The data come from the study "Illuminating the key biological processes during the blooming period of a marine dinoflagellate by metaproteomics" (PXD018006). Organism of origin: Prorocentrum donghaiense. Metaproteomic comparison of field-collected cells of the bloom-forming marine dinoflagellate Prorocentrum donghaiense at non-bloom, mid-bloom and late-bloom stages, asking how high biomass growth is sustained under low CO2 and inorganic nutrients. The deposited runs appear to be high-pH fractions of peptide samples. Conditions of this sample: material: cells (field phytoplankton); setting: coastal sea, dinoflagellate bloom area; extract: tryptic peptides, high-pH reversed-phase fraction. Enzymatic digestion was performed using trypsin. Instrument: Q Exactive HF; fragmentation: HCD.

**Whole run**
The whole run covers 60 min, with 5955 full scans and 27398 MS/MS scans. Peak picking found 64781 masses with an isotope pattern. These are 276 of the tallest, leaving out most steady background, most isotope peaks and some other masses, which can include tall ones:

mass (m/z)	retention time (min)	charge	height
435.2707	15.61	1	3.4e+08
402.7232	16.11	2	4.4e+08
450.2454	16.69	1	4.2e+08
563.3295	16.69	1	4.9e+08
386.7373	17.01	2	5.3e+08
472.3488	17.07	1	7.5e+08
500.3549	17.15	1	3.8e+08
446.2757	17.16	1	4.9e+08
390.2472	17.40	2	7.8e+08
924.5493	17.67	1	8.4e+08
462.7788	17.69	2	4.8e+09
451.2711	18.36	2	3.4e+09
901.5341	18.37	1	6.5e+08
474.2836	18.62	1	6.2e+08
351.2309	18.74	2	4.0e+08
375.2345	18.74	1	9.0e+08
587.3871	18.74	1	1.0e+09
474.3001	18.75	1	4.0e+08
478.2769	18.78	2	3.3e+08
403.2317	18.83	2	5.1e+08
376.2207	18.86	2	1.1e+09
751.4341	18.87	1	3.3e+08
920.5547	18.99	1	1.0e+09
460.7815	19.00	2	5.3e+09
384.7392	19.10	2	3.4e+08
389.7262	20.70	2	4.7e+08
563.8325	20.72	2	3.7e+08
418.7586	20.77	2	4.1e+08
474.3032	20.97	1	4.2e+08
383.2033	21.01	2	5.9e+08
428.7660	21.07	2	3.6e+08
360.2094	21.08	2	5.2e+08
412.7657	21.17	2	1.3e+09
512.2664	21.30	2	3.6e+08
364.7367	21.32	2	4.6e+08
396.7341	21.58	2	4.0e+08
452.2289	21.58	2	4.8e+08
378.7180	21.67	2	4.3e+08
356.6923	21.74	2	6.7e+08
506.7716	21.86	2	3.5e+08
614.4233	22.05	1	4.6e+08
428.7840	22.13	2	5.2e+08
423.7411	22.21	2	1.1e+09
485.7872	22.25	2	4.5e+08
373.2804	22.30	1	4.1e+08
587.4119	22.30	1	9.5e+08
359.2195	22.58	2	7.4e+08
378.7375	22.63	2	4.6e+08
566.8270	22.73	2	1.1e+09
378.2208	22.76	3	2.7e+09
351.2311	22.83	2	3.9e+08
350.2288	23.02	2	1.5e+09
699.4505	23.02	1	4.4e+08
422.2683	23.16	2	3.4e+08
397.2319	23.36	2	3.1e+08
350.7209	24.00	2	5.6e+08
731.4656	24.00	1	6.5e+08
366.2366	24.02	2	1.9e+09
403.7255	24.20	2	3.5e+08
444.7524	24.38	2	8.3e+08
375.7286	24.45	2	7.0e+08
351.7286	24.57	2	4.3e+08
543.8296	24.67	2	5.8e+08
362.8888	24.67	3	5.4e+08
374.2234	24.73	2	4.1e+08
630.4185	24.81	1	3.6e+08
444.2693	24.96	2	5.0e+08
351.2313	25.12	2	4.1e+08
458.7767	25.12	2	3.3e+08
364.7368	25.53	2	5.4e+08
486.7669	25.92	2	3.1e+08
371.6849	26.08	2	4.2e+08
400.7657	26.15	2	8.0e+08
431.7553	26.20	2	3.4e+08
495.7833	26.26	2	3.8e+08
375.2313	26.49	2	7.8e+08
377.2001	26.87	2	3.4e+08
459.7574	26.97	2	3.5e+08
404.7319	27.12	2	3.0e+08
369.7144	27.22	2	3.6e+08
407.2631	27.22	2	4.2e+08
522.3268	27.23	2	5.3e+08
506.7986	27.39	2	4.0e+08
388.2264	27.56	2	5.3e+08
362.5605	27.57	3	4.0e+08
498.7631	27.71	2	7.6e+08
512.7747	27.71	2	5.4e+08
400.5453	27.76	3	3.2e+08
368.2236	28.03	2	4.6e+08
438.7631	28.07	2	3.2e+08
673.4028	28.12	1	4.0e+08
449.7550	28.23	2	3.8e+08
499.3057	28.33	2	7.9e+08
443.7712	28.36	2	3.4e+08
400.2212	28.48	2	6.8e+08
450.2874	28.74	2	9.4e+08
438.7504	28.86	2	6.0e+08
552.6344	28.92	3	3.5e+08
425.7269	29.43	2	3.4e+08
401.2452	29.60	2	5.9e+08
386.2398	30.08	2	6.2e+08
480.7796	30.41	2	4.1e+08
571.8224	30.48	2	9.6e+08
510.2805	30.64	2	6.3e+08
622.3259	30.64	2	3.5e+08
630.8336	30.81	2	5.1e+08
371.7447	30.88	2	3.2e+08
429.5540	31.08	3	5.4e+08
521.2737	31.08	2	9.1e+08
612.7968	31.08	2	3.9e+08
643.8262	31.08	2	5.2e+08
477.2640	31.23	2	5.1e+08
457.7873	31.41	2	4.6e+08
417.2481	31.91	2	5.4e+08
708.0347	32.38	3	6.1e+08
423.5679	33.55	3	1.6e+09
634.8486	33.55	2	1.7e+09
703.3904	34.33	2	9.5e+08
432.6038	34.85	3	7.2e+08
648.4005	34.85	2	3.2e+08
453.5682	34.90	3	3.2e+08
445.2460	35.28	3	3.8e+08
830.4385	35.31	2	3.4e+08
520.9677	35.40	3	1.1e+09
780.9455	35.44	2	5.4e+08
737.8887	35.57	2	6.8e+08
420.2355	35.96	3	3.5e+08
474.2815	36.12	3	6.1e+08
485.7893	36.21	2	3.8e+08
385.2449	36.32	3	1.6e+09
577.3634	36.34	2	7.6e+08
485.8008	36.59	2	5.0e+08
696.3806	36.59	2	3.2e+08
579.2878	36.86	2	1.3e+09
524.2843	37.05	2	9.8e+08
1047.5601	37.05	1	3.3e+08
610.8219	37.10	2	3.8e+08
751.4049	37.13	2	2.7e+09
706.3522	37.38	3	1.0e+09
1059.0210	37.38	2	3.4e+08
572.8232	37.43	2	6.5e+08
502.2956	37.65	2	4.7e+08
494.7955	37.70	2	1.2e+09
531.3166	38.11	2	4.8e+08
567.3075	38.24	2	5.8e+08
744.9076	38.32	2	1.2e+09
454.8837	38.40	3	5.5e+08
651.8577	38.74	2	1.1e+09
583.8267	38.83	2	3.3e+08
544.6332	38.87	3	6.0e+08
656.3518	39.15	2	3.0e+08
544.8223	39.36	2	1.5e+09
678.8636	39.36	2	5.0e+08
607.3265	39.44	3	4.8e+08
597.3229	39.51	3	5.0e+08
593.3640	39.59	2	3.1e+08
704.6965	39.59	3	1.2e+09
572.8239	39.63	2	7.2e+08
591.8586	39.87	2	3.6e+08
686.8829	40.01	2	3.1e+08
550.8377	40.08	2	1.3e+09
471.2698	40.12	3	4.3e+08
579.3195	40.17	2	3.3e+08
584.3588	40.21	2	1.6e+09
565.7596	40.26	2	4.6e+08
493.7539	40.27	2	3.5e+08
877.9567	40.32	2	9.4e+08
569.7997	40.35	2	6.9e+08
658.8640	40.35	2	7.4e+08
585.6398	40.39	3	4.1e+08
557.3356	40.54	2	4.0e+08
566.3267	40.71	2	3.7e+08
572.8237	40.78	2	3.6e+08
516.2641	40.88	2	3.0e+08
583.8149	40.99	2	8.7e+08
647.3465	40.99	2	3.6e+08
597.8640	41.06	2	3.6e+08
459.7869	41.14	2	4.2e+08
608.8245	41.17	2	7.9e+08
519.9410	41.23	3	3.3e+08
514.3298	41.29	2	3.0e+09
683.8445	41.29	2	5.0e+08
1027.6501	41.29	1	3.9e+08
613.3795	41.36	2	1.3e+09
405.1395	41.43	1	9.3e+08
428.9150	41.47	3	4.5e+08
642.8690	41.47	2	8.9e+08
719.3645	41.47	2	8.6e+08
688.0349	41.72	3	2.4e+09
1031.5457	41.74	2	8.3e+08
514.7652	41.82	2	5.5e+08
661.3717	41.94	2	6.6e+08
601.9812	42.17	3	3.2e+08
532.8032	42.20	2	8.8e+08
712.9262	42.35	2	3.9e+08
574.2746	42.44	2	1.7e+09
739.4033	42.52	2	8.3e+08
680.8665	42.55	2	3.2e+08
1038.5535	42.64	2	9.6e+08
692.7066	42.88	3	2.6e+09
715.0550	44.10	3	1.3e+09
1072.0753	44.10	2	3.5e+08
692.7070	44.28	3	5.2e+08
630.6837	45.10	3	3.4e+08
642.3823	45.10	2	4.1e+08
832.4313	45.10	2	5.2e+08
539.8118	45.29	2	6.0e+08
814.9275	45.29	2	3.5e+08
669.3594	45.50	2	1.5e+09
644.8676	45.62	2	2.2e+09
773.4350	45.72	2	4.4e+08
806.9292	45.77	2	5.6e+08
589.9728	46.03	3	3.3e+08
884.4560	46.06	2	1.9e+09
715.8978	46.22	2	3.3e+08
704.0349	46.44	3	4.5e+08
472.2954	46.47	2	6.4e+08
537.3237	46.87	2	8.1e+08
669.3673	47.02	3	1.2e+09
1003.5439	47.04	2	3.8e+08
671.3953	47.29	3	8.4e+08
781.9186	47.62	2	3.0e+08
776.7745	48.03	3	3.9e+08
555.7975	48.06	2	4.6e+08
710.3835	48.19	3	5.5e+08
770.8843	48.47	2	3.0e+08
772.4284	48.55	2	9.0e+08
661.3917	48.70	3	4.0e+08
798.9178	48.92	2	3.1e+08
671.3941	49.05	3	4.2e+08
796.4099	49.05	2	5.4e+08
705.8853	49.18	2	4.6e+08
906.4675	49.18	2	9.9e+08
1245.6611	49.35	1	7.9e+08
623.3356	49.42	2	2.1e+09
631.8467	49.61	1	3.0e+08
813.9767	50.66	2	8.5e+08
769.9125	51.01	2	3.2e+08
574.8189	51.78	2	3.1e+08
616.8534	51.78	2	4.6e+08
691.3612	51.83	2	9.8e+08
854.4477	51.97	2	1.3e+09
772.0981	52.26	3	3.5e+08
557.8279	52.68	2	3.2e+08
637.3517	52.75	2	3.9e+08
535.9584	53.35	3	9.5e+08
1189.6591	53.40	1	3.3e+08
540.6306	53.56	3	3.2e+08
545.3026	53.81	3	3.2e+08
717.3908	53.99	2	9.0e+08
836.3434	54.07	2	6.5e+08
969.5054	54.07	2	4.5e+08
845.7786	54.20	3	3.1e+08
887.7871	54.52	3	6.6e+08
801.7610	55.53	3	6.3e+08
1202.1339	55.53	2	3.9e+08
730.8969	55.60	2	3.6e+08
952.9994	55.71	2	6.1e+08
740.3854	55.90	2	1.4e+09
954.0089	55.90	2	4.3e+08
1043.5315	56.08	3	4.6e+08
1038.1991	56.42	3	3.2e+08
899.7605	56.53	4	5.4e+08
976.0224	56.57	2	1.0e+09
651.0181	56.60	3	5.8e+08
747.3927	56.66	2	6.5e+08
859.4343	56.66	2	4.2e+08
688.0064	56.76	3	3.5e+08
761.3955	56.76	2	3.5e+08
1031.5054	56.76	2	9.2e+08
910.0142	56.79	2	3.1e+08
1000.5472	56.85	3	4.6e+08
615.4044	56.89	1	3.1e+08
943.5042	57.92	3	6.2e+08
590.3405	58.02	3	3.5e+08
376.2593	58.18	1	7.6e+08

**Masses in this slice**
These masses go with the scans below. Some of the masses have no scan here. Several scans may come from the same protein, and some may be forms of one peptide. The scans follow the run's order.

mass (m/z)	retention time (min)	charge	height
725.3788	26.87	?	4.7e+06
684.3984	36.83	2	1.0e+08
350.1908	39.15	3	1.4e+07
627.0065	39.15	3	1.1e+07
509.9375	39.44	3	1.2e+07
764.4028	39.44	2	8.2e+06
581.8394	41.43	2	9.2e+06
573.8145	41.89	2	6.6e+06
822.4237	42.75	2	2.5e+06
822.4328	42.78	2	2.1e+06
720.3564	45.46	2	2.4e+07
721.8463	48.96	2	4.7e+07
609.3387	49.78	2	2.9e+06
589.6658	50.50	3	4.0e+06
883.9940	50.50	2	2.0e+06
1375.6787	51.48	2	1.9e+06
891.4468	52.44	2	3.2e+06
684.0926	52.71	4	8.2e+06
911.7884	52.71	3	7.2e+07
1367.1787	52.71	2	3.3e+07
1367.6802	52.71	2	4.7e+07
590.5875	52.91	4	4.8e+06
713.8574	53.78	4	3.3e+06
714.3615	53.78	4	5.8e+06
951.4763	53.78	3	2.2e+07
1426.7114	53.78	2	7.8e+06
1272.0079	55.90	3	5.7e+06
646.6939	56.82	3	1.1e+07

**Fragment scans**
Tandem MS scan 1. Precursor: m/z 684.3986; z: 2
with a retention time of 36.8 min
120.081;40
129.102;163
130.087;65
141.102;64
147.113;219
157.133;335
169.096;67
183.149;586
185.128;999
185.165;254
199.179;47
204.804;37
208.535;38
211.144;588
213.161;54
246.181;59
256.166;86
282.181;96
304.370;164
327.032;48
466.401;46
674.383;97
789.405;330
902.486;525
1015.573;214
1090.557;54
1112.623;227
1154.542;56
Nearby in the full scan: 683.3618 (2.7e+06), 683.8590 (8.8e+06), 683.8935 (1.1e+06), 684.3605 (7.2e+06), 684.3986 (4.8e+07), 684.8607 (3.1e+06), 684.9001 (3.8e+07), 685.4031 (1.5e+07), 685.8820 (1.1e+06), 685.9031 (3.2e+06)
Labelled peaks: 147.113: y1, 246.181: y2, 674.383: y6, 789.405: y7, 902.486: y8, 1015.573: y9, 1112.623: y10, 185.128: b2, 256.166: b3, 129.102: y1-H2O, 130.087: y1-NH3, 157.133: a2, 141.102: internal AP-CO, 169.096: internal AP, 183.149: internal PL-CO, 185.165: internal LV-CO, 211.144: internal PL, 213.161: internal LV, 282.181: internal APL
Shortlist:
#1 IAAPLIDNSNLVK (prob. 99%)

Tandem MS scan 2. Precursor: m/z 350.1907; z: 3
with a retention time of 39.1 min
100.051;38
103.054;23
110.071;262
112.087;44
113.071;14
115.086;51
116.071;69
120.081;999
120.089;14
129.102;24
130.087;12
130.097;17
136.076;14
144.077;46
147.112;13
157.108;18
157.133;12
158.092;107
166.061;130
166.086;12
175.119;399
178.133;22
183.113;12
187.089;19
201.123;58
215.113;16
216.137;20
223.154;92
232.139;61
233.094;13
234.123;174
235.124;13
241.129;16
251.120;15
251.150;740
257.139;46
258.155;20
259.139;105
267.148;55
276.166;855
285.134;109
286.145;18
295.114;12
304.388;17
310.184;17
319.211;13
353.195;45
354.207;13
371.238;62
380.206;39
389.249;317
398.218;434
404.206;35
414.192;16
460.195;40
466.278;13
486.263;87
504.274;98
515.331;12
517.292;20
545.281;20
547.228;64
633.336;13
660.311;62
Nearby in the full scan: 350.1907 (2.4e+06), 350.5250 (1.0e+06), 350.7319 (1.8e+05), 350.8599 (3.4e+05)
Labelled peaks: 175.119: y1, 276.166: y2, 389.249: y3, 504.274: y4, 251.150: b2, 398.218: b3, 545.281: b4, 660.311: b5, 157.108: y1-H2O, 158.092: y1-NH3, 258.155: y2-H2O, 259.139: y2-NH3, 371.238: y3-H2O, 486.263: y4-H2O, 633.336: y5-H2O, 380.206: b3-H2O, 223.154: a2, 517.292: a4, 257.139: internal HF-CO, 285.134: internal HF, 547.228: internal HFFD, 110.071: imm. H, 112.087: imm. R-NH3, 120.081: imm. F
Shortlist:
#1 LHFFDLTR (prob. 99%)

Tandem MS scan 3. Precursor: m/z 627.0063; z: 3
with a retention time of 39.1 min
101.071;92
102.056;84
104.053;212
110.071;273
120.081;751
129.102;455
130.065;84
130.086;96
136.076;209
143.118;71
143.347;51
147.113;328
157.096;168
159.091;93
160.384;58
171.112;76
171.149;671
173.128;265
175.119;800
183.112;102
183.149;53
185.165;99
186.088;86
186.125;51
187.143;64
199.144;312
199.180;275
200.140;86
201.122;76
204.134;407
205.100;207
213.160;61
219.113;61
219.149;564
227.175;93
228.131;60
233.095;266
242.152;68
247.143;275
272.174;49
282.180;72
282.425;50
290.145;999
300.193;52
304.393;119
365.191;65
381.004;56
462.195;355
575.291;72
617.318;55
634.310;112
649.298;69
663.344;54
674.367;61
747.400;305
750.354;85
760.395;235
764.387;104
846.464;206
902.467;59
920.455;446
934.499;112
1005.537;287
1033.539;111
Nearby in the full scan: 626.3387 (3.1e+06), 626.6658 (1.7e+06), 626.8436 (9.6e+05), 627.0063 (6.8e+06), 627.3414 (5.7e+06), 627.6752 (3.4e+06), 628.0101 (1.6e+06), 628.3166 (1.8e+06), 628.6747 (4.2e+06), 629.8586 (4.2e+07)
Labelled peaks: -
Shortlist: unidentified

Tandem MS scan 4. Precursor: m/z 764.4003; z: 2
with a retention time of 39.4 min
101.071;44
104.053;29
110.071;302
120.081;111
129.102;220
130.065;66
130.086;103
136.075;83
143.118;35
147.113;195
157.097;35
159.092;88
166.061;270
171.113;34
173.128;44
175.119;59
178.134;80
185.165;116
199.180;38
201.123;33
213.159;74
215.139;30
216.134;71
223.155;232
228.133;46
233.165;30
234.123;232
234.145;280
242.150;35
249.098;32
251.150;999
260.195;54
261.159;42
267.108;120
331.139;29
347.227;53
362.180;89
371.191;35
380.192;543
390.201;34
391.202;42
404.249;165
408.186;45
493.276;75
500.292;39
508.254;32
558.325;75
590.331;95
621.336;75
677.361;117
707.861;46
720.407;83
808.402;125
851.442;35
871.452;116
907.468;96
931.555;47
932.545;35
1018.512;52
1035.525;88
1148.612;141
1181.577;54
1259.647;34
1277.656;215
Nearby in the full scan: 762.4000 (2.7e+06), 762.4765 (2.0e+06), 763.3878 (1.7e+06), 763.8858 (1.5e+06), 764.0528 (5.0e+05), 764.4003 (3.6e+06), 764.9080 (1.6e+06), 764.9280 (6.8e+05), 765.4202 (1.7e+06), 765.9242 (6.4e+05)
Labelled peaks: 147.113: y1, 234.145: y2, 347.227: y3, 404.249: y4, 590.331: y5, 677.361: y6, 808.402: y7, 907.468: y8, 1035.525: y9, 1148.612: y10, 1277.656: y11, 707.861: y12++, 251.150: b2, 380.192: b3, 493.276: b4, 621.336: b5, 720.407: b6, 851.442: b7, 1181.577: b10, 129.102: y1-H2O, 130.086: y1-NH3, 216.134: y2-H2O, 1259.647: y11-H2O, 362.180: b3-H2O, 223.155: a2, 143.118: internal GI-CO, 171.113: internal GI, 173.128: internal IS-CO, 201.123: internal IS, 228.133: internal QV, 242.150: internal LQ, 249.098: internal HE-H2O, 267.108: internal HE, 331.139: internal SWG, 371.191: internal ELQ, 508.254: internal HELQ, 101.071: imm. Q, 104.053: imm. M, 110.071: imm. H, 159.092: imm. W
Shortlist:
#1 LHELQVMSWGISK (prob. 99%)

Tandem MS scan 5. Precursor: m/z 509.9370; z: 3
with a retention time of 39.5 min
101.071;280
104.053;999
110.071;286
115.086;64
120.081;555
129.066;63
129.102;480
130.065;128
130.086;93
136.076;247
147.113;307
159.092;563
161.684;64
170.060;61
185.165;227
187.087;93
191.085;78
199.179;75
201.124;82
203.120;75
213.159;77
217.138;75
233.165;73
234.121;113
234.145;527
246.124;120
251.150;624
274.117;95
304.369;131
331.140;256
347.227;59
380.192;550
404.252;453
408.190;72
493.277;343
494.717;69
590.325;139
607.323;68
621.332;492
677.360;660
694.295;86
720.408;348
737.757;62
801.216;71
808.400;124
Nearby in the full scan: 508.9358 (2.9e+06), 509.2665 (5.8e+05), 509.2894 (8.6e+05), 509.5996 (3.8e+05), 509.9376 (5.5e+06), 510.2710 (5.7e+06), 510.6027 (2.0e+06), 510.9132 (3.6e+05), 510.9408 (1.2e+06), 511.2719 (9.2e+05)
The same neutral mass as scan 4, in a different charge state and at about the same time. The peaks in common include that scan's b6, y1, y2, y3, y4, y5, y6 and y7.
Labelled peaks: 147.113: y1, 234.145: y2, 347.227: y3, 404.252: y4, 590.325: y5, 677.360: y6, 808.400: y7, 251.150: b2, 380.192: b3, 493.277: b4, 621.332: b5, 720.408: b6, 129.102: y1-H2O, 130.086: y1-NH3, 201.124: internal IS, 246.124: internal SW-CO, 274.117: internal SW, 331.140: internal SWG, 101.071: imm. Q, 104.053: imm. M, 110.071: imm. H, 159.092: imm. W
Shortlist:
#1 LHELQVMSWGISK (prob. 99%)

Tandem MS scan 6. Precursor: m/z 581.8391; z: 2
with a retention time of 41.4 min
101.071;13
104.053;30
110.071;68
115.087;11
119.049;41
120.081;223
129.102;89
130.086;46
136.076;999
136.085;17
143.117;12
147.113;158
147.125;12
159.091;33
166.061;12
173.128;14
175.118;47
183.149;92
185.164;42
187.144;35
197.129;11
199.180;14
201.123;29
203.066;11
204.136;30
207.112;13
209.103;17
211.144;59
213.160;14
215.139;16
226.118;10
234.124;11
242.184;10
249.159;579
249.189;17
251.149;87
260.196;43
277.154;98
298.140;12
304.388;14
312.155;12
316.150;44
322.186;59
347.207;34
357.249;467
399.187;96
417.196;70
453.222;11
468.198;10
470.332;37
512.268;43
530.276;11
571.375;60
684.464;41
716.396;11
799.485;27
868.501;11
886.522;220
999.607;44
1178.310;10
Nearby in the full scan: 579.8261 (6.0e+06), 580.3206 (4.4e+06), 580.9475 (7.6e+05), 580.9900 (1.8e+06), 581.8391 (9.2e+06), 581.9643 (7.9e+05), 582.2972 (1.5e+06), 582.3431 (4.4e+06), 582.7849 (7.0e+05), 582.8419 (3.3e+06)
Labelled peaks: 147.113: y1, 260.196: y2, 357.249: y3, 470.332: y4, 571.375: y5, 684.464: y6, 799.485: y7, 886.522: y8, 999.607: y9, 277.154: b2, 129.102: y1-H2O, 130.086: y1-NH3, 242.184: y2-H2O, 249.159: a2, 173.128: internal LS-CO, 183.149: internal LP-CO, 187.144: internal IT-CO, 197.129: internal IT-H2O, 201.123: internal LS, 203.066: internal SD, 211.144: internal LP, 215.139: internal IT, 298.140: internal LSD-H2O, 316.150: internal LSD, 417.196: internal SDIT, 136.076: imm. Y
Shortlist:
#1 YLSDITLPLK (prob. 99%)

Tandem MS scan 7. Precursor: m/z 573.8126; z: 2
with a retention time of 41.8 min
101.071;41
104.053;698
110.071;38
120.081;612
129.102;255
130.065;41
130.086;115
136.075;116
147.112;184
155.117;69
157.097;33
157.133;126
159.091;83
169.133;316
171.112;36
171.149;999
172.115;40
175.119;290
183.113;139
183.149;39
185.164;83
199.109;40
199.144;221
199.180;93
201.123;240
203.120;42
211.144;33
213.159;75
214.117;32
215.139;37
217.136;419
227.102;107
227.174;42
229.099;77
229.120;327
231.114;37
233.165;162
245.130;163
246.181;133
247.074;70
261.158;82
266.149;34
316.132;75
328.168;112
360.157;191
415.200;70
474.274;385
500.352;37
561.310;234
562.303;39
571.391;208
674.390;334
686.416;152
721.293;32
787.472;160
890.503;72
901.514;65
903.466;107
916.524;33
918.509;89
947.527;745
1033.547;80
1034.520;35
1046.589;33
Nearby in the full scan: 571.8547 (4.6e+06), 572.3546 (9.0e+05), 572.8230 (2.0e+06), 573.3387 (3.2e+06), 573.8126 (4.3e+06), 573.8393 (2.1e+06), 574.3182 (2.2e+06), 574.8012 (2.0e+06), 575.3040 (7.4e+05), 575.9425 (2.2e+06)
Labelled peaks: 147.112: y1, 246.181: y2, 474.274: y4, 561.310: y5, 674.390: y6, 787.472: y7, 918.509: y8, 1033.547: y9, 229.120: b2, 360.157: b3, 129.102: y1-H2O, 130.086: y1-NH3, 201.123: a2, 316.132: internal SPM, 328.168: internal PMV, 415.200: internal SPMV, 104.053: imm. M
Shortlist:
#1 LDMLISPMVK (prob. 90%)

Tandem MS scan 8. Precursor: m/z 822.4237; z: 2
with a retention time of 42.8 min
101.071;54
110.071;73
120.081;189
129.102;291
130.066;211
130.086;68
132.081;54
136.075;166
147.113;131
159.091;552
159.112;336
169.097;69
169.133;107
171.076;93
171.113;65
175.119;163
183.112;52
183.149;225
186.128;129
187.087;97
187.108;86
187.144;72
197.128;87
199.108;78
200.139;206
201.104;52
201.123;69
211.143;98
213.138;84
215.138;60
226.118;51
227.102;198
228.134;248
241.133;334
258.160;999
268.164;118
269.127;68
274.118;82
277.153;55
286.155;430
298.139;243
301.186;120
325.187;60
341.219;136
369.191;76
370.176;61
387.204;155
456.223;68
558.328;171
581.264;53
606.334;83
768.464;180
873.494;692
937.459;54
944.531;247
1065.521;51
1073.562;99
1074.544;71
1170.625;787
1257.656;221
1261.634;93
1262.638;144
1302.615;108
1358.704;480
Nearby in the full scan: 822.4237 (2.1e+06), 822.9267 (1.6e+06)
Labelled peaks: 175.119: y1, 606.334: y5, 873.494: y8, 944.531: y9, 1073.562: y10, 1170.625: y11, 1257.656: y12, 1358.704: y13, 286.155: b2, 387.204: b3, 369.191: b3-H2O, 456.223: b4-H2O, 258.160: a2, 169.097: internal AP, 171.113: internal AV, 183.112: internal VT-H2O, 199.108: internal PE-CO, 201.123: internal VT, 227.102: internal PE, 268.164: internal PAV, 298.139: internal PEA, 120.081: imm. F, 159.091: imm. W
Shortlist:
#1 WVTSPEAPAVFNGLR (prob. 90%)

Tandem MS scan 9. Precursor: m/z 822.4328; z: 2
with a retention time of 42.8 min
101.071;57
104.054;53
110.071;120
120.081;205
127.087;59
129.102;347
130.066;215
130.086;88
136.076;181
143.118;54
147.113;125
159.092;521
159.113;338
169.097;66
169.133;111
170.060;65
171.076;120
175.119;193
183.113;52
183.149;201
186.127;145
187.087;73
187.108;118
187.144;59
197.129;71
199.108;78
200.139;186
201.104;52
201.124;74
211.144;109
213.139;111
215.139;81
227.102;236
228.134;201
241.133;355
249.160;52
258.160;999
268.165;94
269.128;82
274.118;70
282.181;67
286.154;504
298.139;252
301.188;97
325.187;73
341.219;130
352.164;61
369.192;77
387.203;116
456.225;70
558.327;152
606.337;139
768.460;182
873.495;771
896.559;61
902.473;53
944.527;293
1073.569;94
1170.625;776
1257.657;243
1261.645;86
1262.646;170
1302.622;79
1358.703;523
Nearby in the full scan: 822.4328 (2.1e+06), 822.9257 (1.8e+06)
Same precursor as scan 8 and at about the same time. Shared peaks include that scan's y1, y5, y8, y9, y10, y11, y12 and y13.
Labelled peaks: 175.119: y1, 606.337: y5, 873.495: y8, 944.527: y9, 1073.569: y10, 1170.625: y11, 1257.657: y12, 1358.703: y13, 286.154: b2, 387.203: b3, 369.192: b3-H2O, 456.225: b4-H2O, 258.160: a2, 169.097: internal AP, 183.113: internal VT-H2O, 199.108: internal PE-CO, 201.124: internal VT, 227.102: internal PE, 268.165: internal PAV, 298.139: internal PEA, 120.081: imm. F, 159.092: imm. W
Shortlist:
#1 WVTSPEAPAVFNGLR (prob. 99%)

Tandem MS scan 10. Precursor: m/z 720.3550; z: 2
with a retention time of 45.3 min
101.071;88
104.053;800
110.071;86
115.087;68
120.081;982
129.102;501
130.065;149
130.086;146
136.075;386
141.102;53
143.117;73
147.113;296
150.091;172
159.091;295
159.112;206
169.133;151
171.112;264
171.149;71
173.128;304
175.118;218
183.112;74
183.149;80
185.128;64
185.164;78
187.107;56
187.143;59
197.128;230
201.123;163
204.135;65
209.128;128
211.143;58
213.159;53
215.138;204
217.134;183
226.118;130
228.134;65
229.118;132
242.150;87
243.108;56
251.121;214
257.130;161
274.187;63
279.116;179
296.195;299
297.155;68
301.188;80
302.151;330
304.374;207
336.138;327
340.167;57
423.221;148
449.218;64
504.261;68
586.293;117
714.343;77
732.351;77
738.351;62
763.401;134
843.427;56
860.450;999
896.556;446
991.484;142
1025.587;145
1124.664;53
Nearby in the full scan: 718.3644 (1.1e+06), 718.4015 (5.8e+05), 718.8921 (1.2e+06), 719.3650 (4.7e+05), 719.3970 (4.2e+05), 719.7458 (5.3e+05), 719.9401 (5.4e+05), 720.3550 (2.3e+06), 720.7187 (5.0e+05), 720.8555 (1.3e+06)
Labelled peaks: 147.113: y1, 763.401: y6, 860.450: y7, 991.484: y8, 171.112: b2, 302.151: b3, 449.218: b4, 129.102: y1-H2O, 130.086: y1-NH3, 843.427: y7-NH3, 143.117: a2, 336.138: internal GMF, 423.221: internal PPDL, 714.343: internal PPDLYQ, 101.071: imm. Q, 104.053: imm. M, 120.081: imm. F, 136.075: imm. Y
Shortlist:
#1 IGMFMPPDLYQK (prob. 85%)
#2 something unlisted (prob. 15%)

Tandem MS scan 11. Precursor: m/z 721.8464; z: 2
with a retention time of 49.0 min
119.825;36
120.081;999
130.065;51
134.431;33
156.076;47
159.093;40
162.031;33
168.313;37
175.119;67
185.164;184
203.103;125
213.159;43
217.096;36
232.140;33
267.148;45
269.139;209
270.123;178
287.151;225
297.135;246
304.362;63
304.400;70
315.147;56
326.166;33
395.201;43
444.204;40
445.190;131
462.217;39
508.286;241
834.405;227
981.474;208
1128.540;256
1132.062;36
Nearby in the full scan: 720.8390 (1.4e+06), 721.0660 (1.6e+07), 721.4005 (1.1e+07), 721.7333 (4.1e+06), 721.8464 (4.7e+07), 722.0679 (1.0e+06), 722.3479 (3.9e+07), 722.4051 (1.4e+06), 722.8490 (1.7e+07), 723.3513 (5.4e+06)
Labelled peaks: 175.119: y1, 232.140: y2, 395.201: y3, 508.286: y4, 834.405: y7, 981.474: y8, 1128.540: y9, 315.147: b2, 462.217: b3, 297.135: b2-H2O, 444.204: b3-H2O, 445.190: b3-NH3, 287.151: a2, 120.081: imm. F, 159.093: imm. W
Shortlist:
#1 QWFFNPDIYGR (prob. 99%)

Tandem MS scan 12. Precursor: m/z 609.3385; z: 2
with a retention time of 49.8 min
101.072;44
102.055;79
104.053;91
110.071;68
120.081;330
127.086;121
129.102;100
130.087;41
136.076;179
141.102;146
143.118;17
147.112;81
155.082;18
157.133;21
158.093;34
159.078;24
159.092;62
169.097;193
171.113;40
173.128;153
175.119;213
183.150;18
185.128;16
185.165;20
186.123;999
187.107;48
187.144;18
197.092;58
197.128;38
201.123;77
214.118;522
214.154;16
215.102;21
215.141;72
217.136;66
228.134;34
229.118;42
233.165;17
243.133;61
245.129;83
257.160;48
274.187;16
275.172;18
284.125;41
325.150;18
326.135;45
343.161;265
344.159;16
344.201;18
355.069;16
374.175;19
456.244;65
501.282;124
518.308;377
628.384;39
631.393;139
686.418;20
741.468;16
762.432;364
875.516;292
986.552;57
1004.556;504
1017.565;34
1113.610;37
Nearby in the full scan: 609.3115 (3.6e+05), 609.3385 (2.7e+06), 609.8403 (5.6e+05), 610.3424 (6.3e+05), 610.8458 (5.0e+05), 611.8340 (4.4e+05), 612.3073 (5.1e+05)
Labelled peaks: 175.119: y1, 274.187: y2, 518.308: y4, 631.393: y5, 762.432: y6, 875.516: y7, 1004.556: y8, 214.118: b2, 343.161: b3, 456.244: b4, 158.093: y1-NH3, 257.160: y2-NH3, 501.282: y4-NH3, 986.552: y8-H2O, 197.092: b2-NH3, 325.150: b3-H2O, 326.135: b3-NH3, 186.123: a2, 201.123: internal VE-CO, 215.141: internal EL-CO, 229.118: internal VE, 243.133: internal EL, 245.129: internal PF, 374.175: internal ELM, 102.055: imm. E, 104.053: imm. M, 120.081: imm. F
Shortlist:
#1 NVELMIPFVR (prob. 99%)

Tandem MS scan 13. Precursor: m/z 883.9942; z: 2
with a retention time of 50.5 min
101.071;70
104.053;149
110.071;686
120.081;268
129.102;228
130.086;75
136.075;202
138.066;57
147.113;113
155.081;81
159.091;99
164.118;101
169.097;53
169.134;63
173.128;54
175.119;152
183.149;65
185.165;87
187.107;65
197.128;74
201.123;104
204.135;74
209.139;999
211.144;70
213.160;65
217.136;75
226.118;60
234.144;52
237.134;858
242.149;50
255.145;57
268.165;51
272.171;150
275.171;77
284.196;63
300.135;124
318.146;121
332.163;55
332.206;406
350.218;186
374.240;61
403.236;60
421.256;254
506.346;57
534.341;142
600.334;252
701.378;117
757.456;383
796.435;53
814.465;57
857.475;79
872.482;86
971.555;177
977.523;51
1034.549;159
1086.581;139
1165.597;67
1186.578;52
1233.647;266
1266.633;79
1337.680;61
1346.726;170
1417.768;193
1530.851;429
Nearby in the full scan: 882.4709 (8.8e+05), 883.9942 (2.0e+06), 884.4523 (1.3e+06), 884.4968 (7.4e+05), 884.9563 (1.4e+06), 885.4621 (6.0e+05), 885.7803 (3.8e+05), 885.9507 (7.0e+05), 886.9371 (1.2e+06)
Labelled peaks: 175.119: y1, 272.171: y2, 757.456: y7, 872.482: y8, 971.555: y9, 1086.581: y10, 1233.647: y11, 1346.726: y12, 1417.768: y13, 1530.851: y14, 237.134: b2, 350.218: b3, 421.256: b4, 534.341: b5, 796.435: b7, 255.145: y2-NH3, 332.206: b3-H2O, 209.139: a2, 506.346: a5, 183.149: internal IP-CO, 185.165: internal VL-CO, 211.144: internal IP, 213.160: internal VL, 284.196: internal VLA, 110.071: imm. H, 120.081: imm. F
Shortlist:
#1 HVLALFDVDGTLTIPR (prob. 99%)

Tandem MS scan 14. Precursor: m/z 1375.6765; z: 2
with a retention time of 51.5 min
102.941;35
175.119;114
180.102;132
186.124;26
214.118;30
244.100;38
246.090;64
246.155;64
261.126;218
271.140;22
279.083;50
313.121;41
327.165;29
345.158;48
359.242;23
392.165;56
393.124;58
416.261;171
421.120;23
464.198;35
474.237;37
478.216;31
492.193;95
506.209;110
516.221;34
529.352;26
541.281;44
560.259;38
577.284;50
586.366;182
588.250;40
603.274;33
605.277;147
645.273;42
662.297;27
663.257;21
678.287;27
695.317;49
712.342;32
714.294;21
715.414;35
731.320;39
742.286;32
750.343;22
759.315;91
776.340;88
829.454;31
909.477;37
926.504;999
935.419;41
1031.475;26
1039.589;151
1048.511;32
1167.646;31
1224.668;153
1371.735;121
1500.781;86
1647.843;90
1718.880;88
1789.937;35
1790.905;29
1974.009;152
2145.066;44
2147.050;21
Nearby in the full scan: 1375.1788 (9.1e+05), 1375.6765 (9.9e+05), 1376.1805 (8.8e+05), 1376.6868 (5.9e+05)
Labelled peaks: 175.119: y1, 246.155: y2, 359.242: y3, 416.261: y4, 529.352: y5, 586.366: y6, 715.414: y7, 829.454: y8, 926.504: y9, 1039.589: y10, 1167.646: y11, 1224.668: y12, 1371.735: y13, 1500.781: y14, 1647.843: y15, 1718.880: y16, 1789.937: y17, 1974.009: y19, 2145.066: y21, 261.126: b2, 392.165: b3, 506.209: b4, 605.277: b5, 662.297: b6, 776.340: b7, 1031.475: b10, 909.477: y9-NH3, 541.281: b5-CH4SO, 588.250: b5-NH3, 645.273: b6-NH3, 712.342: b7-CH4SO, 759.315: b7-NH3, 478.216: a4, 577.284: a5, 186.124: internal NV-CO, 214.118: internal NV, 246.090: internal MN, 271.140: internal NVG, 279.083: internal M(ox)M, 327.165: internal PSAA, 345.158: internal MNV, 393.124: internal M(ox)MN, 474.237: internal PSAAF, 492.193: internal M(ox)MNV, 603.274: internal PSAAFE
Shortlist:
#1 IM(ox)MNVGNPSAAFEFGQIPNEGIGLAR via the M+1 peak (prob. 95%)

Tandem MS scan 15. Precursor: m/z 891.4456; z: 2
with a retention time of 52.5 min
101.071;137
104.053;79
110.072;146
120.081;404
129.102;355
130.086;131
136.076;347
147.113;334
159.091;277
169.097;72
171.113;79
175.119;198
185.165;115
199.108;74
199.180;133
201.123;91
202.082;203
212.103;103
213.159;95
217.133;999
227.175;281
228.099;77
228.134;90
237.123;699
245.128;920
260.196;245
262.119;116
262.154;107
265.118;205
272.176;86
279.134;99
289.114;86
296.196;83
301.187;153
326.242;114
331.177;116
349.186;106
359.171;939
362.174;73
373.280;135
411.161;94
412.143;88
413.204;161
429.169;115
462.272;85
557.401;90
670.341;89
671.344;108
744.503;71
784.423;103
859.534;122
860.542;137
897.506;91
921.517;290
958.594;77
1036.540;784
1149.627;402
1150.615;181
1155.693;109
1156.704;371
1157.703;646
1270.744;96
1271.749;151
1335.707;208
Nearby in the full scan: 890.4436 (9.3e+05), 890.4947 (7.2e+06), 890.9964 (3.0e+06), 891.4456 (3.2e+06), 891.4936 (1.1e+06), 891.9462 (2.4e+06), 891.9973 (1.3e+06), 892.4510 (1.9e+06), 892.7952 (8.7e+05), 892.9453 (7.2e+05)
Labelled peaks: 175.119: y1, 262.154: y2, 349.186: y3, 462.272: y4, 921.517: y9, 1036.540: y10, 1149.627: y11, 1335.707: y12, 202.082: b2, 289.114: b3, 245.128: y2-NH3, 331.177: y3-H2O, 429.169: b5-H2O, 120.081: imm. F, 159.091: imm. W
Shortlist:
#1 SNSSAWIN(deam)GAFALLSSR (prob. 99%)

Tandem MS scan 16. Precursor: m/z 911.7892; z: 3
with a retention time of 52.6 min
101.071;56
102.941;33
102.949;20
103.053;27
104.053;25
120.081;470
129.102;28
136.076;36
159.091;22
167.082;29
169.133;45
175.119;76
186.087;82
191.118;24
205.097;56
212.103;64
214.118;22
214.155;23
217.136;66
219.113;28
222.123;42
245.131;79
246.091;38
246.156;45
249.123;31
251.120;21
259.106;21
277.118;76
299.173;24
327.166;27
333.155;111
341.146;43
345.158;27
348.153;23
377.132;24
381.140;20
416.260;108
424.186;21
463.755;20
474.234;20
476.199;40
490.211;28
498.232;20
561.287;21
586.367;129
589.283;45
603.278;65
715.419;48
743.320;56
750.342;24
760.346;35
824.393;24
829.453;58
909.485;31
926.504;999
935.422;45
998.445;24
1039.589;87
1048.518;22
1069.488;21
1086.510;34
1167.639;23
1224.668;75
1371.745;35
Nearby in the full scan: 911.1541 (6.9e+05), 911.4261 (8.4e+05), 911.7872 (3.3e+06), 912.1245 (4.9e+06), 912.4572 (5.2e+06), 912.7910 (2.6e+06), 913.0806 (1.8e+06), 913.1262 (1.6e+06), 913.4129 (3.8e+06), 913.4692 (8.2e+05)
Labelled peaks: 175.119: y1, 246.156: y2, 416.260: y4, 586.367: y6, 829.453: y8, 926.504: y9, 463.755: y9++, 1039.589: y10, 1167.639: y11, 1224.668: y12, 1371.745: y13, 245.131: b2, 490.211: b4, 589.283: b5, 760.346: b7, 1086.510: b11, 909.485: y9-NH3, 743.320: b7-NH3, 998.445: b10-NH3, 1069.488: b11-NH3, 217.136: a2, 561.287: a5, 186.087: internal GQ, 191.118: internal AF-CO, 205.097: internal FG, 212.103: internal NP, 214.118: internal NV, 219.113: internal AF, 246.091: internal MN, 249.123: internal FE-CO, 259.106: internal FE-H2O, 277.118: internal FE, 299.173: internal GQI, 327.166: internal PSAA, 333.155: internal FGQ, 341.146: internal PNE, 345.158: internal MNV, 348.153: internal AFE, 377.132: internal MMN, 424.186: internal FEF, 474.234: internal PSAAF, 476.199: internal MMNV, 603.278: internal PSAAFE, 101.071: imm. Q, 104.053: imm. M, 120.081: imm. F
Shortlist:
#1 IMMNVGNPSAAFEFGQIPNEGIGLAR (prob. 99%)

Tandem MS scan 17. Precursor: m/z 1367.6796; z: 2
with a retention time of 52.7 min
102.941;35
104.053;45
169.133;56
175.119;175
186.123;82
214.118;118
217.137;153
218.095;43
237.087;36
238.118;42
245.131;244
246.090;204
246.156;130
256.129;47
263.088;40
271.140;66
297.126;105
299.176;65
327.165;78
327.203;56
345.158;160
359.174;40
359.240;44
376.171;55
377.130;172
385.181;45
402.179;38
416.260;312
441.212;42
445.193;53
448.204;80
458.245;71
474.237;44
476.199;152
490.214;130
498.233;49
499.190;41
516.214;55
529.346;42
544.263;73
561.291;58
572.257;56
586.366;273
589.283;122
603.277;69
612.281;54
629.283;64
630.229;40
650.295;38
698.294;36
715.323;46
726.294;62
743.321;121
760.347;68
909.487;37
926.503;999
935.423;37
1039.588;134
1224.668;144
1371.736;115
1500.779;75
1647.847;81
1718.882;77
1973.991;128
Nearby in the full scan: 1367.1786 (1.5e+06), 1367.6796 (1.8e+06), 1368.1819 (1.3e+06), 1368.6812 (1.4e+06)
Labelled peaks: 175.119: y1, 246.156: y2, 359.240: y3, 416.260: y4, 529.346: y5, 586.366: y6, 926.503: y9, 1039.588: y10, 1224.668: y12, 1371.736: y13, 1500.779: y14, 1647.847: y15, 1718.882: y16, 1973.991: y19, 245.131: b2, 376.171: b3, 490.214: b4, 589.283: b5, 760.347: b7, 572.257: b5-NH3, 629.283: b6-NH3, 743.321: b7-NH3, 217.137: a2, 561.291: a5, 186.123: internal NV-CO, 214.118: internal NV, 218.095: internal MN-CO, 238.118: internal PSA-H2O, 246.090: internal MN, 256.129: internal PSA, 263.088: internal MM, 271.140: internal NVG, 327.165: internal PSAA, 345.158: internal MNV, 377.130: internal MMN, 385.181: internal NVGN, 402.179: internal MNVG, 474.237: internal PSAAF, 476.199: internal MMNV, 603.277: internal PSAAFE, 104.053: imm. M
Shortlist:
#1 IMMNVGNPSAAFEFGQIPNEGIGLAR via the M+1 peak (prob. 99%)

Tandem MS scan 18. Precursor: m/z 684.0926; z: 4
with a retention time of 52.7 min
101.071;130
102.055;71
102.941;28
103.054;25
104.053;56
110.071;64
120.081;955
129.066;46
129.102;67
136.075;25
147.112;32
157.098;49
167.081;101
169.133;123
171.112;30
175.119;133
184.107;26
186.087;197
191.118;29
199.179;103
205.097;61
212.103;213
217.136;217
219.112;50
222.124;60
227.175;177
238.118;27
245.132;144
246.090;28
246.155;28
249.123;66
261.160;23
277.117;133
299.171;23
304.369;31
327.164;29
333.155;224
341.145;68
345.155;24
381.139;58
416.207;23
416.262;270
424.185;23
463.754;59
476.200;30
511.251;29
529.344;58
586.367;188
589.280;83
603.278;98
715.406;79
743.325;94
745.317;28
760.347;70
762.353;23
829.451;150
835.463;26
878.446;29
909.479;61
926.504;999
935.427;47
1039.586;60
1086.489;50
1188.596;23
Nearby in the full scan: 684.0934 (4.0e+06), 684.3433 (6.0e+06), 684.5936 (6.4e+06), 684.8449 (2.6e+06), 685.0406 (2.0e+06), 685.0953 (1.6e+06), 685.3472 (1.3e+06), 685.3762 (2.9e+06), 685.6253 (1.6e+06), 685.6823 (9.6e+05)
Same neutral mass as scan 16, in a different charge state and at about the same time. Shared peaks include scan 16's y1, y2, y4, y6, y8, y9, y9++ and y10.
Labelled peaks: 175.119: y1, 246.155: y2, 416.262: y4, 529.344: y5, 586.367: y6, 715.406: y7, 829.451: y8, 926.504: y9, 463.754: y9++, 1039.586: y10, 245.132: b2, 589.280: b5, 760.347: b7, 909.479: y9-NH3, 743.325: b7-NH3, 217.136: a2, 129.102: internal VG-CO, 157.098: internal VG, 171.112: internal GI, 184.107: internal NP-CO, 186.087: internal GQ, 191.118: internal AF-CO, 205.097: internal FG, 212.103: internal NP, 219.112: internal AF, 246.090: internal MN, 249.123: internal FE-CO, 277.117: internal FE, 299.171: internal GQI, 327.164: internal PSAA, 333.155: internal FGQ, 341.145: internal PNE, 345.155: internal MNV, 424.185: internal FEF, 476.200: internal MMNV, 511.251: internal PNEGI, 603.278: internal PSAAFE, 101.071: imm. Q, 102.055: imm. E, 104.053: imm. M, 120.081: imm. F
Shortlist:
#1 IMMNVGNPSAAFEFGQIPNEGIGLAR (prob. 99%)

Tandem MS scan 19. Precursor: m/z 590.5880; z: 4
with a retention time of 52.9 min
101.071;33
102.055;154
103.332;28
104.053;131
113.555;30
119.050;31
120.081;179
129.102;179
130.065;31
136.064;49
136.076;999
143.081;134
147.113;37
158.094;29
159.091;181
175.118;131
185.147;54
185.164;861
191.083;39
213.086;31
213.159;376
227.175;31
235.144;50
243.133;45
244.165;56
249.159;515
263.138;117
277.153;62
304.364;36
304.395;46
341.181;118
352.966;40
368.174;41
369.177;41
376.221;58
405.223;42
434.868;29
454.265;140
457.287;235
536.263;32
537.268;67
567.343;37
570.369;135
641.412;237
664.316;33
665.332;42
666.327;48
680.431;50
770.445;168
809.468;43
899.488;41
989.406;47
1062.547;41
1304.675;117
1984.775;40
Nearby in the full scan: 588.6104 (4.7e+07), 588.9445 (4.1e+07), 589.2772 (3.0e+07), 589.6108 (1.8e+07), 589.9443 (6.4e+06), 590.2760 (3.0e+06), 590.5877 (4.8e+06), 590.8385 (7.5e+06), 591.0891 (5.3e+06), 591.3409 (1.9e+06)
Labelled peaks: 147.113: y1, 244.165: y2, 457.287: y4, 570.369: y5, 641.412: y6, 770.445: y7, 899.488: y8, 1062.547: y9, 1304.675: y11, 213.159: b2, 376.221: b3, 129.102: y1-H2O, 185.164: a2, 213.086: internal PD, 227.175: internal LL, 235.144: internal VY-CO, 243.133: internal IE, 249.159: internal YL-CO, 263.138: internal VY, 277.153: internal YL, 341.181: internal PDK, 454.265: internal LPDK, 680.431: internal PDKLLI, 102.055: imm. E, 136.076: imm. Y
Shortlist:
#1 LVYLPDKLLIEYEEALGRPK (prob. 99%)

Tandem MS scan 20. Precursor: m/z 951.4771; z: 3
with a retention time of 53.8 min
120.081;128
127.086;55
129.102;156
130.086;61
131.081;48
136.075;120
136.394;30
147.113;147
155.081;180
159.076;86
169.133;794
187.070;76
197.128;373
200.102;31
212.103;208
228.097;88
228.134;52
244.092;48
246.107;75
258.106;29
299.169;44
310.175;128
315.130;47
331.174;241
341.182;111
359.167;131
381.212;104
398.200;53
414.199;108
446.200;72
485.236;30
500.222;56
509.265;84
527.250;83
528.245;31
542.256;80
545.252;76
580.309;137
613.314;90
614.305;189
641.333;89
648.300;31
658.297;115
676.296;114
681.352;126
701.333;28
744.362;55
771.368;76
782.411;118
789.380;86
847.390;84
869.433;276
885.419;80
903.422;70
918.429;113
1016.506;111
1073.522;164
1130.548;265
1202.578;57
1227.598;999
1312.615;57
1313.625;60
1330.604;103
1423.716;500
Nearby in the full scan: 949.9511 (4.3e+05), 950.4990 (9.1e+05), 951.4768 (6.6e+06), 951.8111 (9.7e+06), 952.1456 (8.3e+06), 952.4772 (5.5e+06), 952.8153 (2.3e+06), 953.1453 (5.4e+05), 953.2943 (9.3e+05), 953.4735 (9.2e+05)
Labelled peaks: 147.113: y1, 310.175: y2, 381.212: y3, 509.265: y4, 580.309: y5, 681.352: y6, 341.182: y6++, 782.411: y7, 869.433: y8, 1073.522: y10, 1130.548: y11, 1227.598: y12, 614.305: y12++, 1423.716: y14, 159.076: b2, 246.107: b3, 545.252: b6, 676.296: b7, 789.380: b8, 903.422: b10, 1016.506: b11, 1202.578: b13, 129.102: y1-H2O, 130.086: y1-NH3, 228.097: b3-H2O, 398.200: b5-H2O, 527.250: b6-H2O, 771.368: b8-H2O, 885.419: b10-H2O, 1312.615: b15-H2O, 131.081: a2, 648.300: a7, 127.086: internal PG-CO, 155.081: internal PG, 169.133: internal VP-CO, 187.070: internal GE, 197.128: internal VP, 200.102: internal AQ, 212.103: internal PGG, 228.134: internal IGG, 244.092: internal DAG, 258.106: internal ADA, 299.169: internal GGLA, 315.130: internal ADAG, 359.167: internal PGGF, 446.200: internal PGGFS, 120.081: imm. F, 136.075: imm. Y, 1313.625: b15-H2O isotope
Shortlist:
#1 SASLGEMIGGLADAGVPVPGGFSTTAQAYK (prob. 99%)

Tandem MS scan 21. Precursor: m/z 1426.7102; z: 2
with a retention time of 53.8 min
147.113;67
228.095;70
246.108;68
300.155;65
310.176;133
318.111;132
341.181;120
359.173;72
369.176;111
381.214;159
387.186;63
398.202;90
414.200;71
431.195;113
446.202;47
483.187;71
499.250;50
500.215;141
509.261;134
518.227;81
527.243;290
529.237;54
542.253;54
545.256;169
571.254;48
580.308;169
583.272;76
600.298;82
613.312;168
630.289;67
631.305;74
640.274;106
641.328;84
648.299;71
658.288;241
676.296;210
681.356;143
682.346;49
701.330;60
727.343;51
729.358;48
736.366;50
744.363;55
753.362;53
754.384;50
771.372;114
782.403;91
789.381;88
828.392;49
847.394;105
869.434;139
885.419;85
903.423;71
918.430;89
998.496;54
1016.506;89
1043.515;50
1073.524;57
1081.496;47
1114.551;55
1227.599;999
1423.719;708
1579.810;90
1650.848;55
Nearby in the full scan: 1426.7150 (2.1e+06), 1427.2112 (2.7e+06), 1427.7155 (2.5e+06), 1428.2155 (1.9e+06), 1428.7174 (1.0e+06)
Same neutral mass as scan 20, in a different charge state and at about the same time. Shared peaks include that scan's y3, y5, y6, y7, y8, y10, y12 and y14.
Labelled peaks: 147.113: y1, 310.176: y2, 381.214: y3, 580.308: y5, 681.356: y6, 782.403: y7, 869.434: y8, 1073.524: y10, 1227.599: y12, 1423.719: y14, 1579.810: y16, 1650.848: y17, 246.108: b3, 545.256: b6, 676.296: b7, 789.381: b8, 903.423: b10, 1016.506: b11, 228.095: b3-H2O, 341.181: b4-H2O, 398.202: b5-H2O, 527.243: b6-H2O, 658.288: b7-H2O, 771.372: b8-H2O, 828.392: b9-H2O, 885.419: b10-H2O, 998.496: b11-H2O, 648.299: a7, 300.155: internal LGE, 318.111: internal GEM, 359.173: internal MIGG, 387.186: internal SLGE, 431.195: internal LGEM, 446.202: internal PGGFS
Shortlist:
#1 SASLGEMIGGLADAGVPVPGGFSTTAQAYK (prob. 99%)

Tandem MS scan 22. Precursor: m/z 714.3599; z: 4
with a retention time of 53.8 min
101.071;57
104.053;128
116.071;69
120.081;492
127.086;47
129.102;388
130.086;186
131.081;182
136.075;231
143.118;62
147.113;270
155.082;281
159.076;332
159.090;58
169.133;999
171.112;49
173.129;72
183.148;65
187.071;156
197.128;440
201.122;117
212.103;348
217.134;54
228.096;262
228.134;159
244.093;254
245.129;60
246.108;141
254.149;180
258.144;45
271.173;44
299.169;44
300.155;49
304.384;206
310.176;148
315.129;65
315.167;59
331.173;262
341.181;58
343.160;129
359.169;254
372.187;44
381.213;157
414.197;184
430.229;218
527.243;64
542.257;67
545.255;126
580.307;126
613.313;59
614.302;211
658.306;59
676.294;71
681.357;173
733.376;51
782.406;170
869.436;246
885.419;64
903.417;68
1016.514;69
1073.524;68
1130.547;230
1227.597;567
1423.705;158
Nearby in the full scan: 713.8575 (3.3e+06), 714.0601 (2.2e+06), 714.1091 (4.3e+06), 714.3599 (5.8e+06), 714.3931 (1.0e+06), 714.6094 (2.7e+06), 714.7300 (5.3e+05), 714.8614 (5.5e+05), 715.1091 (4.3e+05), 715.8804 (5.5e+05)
Labelled peaks: 147.113: y1, 310.176: y2, 381.213: y3, 580.307: y5, 681.357: y6, 341.181: y6++, 782.406: y7, 869.436: y8, 1073.524: y10, 1130.547: y11, 1227.597: y12, 614.302: y12++, 159.076: b2, 246.108: b3, 545.255: b6, 676.294: b7, 903.417: b10, 1016.514: b11, 129.102: y1-H2O, 130.086: y1-NH3, 228.096: b3-H2O, 527.243: b6-H2O, 885.419: b10-H2O, 131.081: a2, 127.086: internal PG-CO, 143.118: internal LG-CO, 155.082: internal PG, 169.133: internal VP-CO, 171.112: internal LG, 173.129: internal SL-CO, 187.071: internal GE, 197.128: internal VP, 201.122: internal SL, 212.103: internal PGG, 228.134: internal IGG, 244.093: internal DAG, 254.149: internal GVP, 258.144: internal SLG, 299.169: internal GGLA, 300.155: internal LGE, 315.129: internal ADAG, 343.160: internal DAGV, 359.169: internal PGGF, 372.187: internal TAQA, 101.071: imm. Q, 104.053: imm. M, 120.081: imm. F, 136.075: imm. Y
Shortlist:
#1 SASLGEMIGGLADAGVPVPGGFSTTAQAYK via the M+2 peak (prob. 99%)

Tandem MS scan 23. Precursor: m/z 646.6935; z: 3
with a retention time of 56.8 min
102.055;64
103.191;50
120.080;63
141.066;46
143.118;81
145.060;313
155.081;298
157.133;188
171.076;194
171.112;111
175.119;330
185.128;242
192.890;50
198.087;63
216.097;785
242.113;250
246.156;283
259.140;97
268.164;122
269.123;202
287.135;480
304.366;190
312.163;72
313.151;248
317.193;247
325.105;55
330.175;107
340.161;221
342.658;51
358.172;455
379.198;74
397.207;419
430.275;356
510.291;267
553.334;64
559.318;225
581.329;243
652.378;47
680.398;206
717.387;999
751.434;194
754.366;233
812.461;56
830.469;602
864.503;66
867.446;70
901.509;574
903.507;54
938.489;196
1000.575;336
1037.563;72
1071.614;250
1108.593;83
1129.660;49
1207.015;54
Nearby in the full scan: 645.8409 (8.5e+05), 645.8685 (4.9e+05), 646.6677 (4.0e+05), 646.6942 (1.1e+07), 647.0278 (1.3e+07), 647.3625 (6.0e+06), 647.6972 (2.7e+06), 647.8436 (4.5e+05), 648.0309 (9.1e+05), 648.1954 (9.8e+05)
Labelled peaks: 175.119: y1, 246.156: y2, 317.193: y3, 430.275: y4, 559.318: y5, 717.387: y7, 830.469: y8, 901.509: y9, 1000.575: y10, 1071.614: y11, 145.060: b2, 216.097: b3, 287.135: b4, 358.172: b5, 754.366: b9, 867.446: b10, 938.489: b11, 1037.563: b12, 1108.593: b13, 812.461: y8-H2O, 198.087: b3-H2O, 269.123: b4-H2O, 340.161: b5-H2O, 259.140: a4, 330.175: a5, 143.118: internal GL-CO, 155.081: internal PG, 157.133: internal LA-CO, 171.112: internal GL, 185.128: internal LA, 268.164: internal PGL, 397.207: internal PGLE, 510.291: internal PGLEL, 581.329: internal PGLELA, 102.055: imm. E
Shortlist:
#1 SGAAAPGLELAVALASELAAR (prob. 99%)

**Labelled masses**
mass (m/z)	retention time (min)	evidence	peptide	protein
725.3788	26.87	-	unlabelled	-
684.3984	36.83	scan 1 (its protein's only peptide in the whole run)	IAAPLIDNSNLVK	Subtilisin (A0ABN9SAC2) (rests on one peptide)
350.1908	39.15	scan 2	LHFFDLTR	Sacsin/Nov domain-containing protein (A0ABN9Y5J9)
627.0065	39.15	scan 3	unlabelled	-
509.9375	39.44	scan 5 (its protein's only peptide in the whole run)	LHELQVMSWGISK	Plastid lipid-associated protein/fibrillin conserved domain-containing protein (A0ABN9RQW1) (rests on one peptide)
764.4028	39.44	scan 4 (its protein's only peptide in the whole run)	LHELQVMSWGISK	Plastid lipid-associated protein/fibrillin conserved domain-containing protein (A0ABN9RQW1) (rests on one peptide)
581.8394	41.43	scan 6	YLSDITLPLK	Phosphomannomutase (A0ABN9Y8Q8)
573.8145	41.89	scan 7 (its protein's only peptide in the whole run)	LDMLISPMVK	Glutamate synthase (NADPH) (A0ABN9PR40) (rests on one peptide)
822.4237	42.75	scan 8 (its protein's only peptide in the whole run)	WVTSPEAPAVFNGLR	Glutamate-1-semialdehyde 2,1-aminomutase (A0ABN9W6U4) (rests on one peptide)
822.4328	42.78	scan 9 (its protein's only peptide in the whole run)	WVTSPEAPAVFNGLR	Glutamate-1-semialdehyde 2,1-aminomutase (A0ABN9W6U4) (rests on one peptide)
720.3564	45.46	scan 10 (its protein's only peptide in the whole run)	IGMFMPPDLYQK	Uncharacterized protein (A0ABN9T368) (rests on one peptide)
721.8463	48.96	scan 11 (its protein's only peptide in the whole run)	QWFFNPDIYGR	Uncharacterized protein (A0ABN9XYV4) (rests on one peptide)
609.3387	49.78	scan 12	NVELMIPFVR	pyruvate, water dikinase (A0ABN9TR41)
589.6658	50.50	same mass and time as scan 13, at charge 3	HVLALFDVDGTLTIPR	Phosphomannomutase (A0ABN9Y8Q8)
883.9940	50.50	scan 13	HVLALFDVDGTLTIPR	Phosphomannomutase (A0ABN9Y8Q8)
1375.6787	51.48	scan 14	IM(ox)MNVGNPSAAFEFGQIPNEGIGLAR via the M+1 peak	pyruvate, water dikinase (A0ABN9TR41)
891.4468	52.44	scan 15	SNSSAWIN(deam)GAFALLSSR	Sacsin/Nov domain-containing protein (A0ABN9Y5J9)
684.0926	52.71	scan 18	IMMNVGNPSAAFEFGQIPNEGIGLAR	pyruvate, water dikinase (A0ABN9TR41)
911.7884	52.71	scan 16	IMMNVGNPSAAFEFGQIPNEGIGLAR	pyruvate, water dikinase (A0ABN9TR41)
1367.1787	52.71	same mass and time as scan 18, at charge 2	IMMNVGNPSAAFEFGQIPNEGIGLAR	pyruvate, water dikinase (A0ABN9TR41)
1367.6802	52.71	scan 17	IMMNVGNPSAAFEFGQIPNEGIGLAR via the M+1 peak	pyruvate, water dikinase (A0ABN9TR41)
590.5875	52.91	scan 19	LVYLPDKLLIEYEEALGRPK	Sacsin/Nov domain-containing protein (A0ABN9Y5J9)
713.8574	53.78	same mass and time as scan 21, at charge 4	SASLGEMIGGLADAGVPVPGGFSTTAQAYK	pyruvate, water dikinase (A0ABN9TR41)
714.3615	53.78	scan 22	SASLGEMIGGLADAGVPVPGGFSTTAQAYK via the M+2 peak	pyruvate, water dikinase (A0ABN9TR41)
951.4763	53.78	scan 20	SASLGEMIGGLADAGVPVPGGFSTTAQAYK	pyruvate, water dikinase (A0ABN9TR41)
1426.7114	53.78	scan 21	SASLGEMIGGLADAGVPVPGGFSTTAQAYK	pyruvate, water dikinase (A0ABN9TR41)
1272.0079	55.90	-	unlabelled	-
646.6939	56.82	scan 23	SGAAAPGLELAVALASELAAR	Sacsin/Nov domain-containing protein (A0ABN9Y5J9)

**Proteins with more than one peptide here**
- Scans 2, 15, 19 and 23: 4 peptides of Sacsin/Nov domain-containing protein (PCOR1329_LOCUS82721, A0ABN9Y5J9, Prorocentrum cordatum). These scans cover residues 749-769, 1860-1867, 2090-2106 and 2226-2245 of its 2916 residues.
- Scans 6 and 13: 2 peptides of Phosphomannomutase (PCOR1329_LOCUS83567, A0ABN9Y8Q8, Prorocentrum cordatum). These scans cover residues 7-22 and 107-116 of its 247 residues.
- Scans 12, 14, 16, 17, 18, 20, 21 and 22: 3 peptides of pyruvate, water dikinase (PCOR1329_LOCUS41123, A0ABN9TR41, Prorocentrum cordatum). These scans cover residues 162-191, 619-644 and 773-782 of its 926 residues.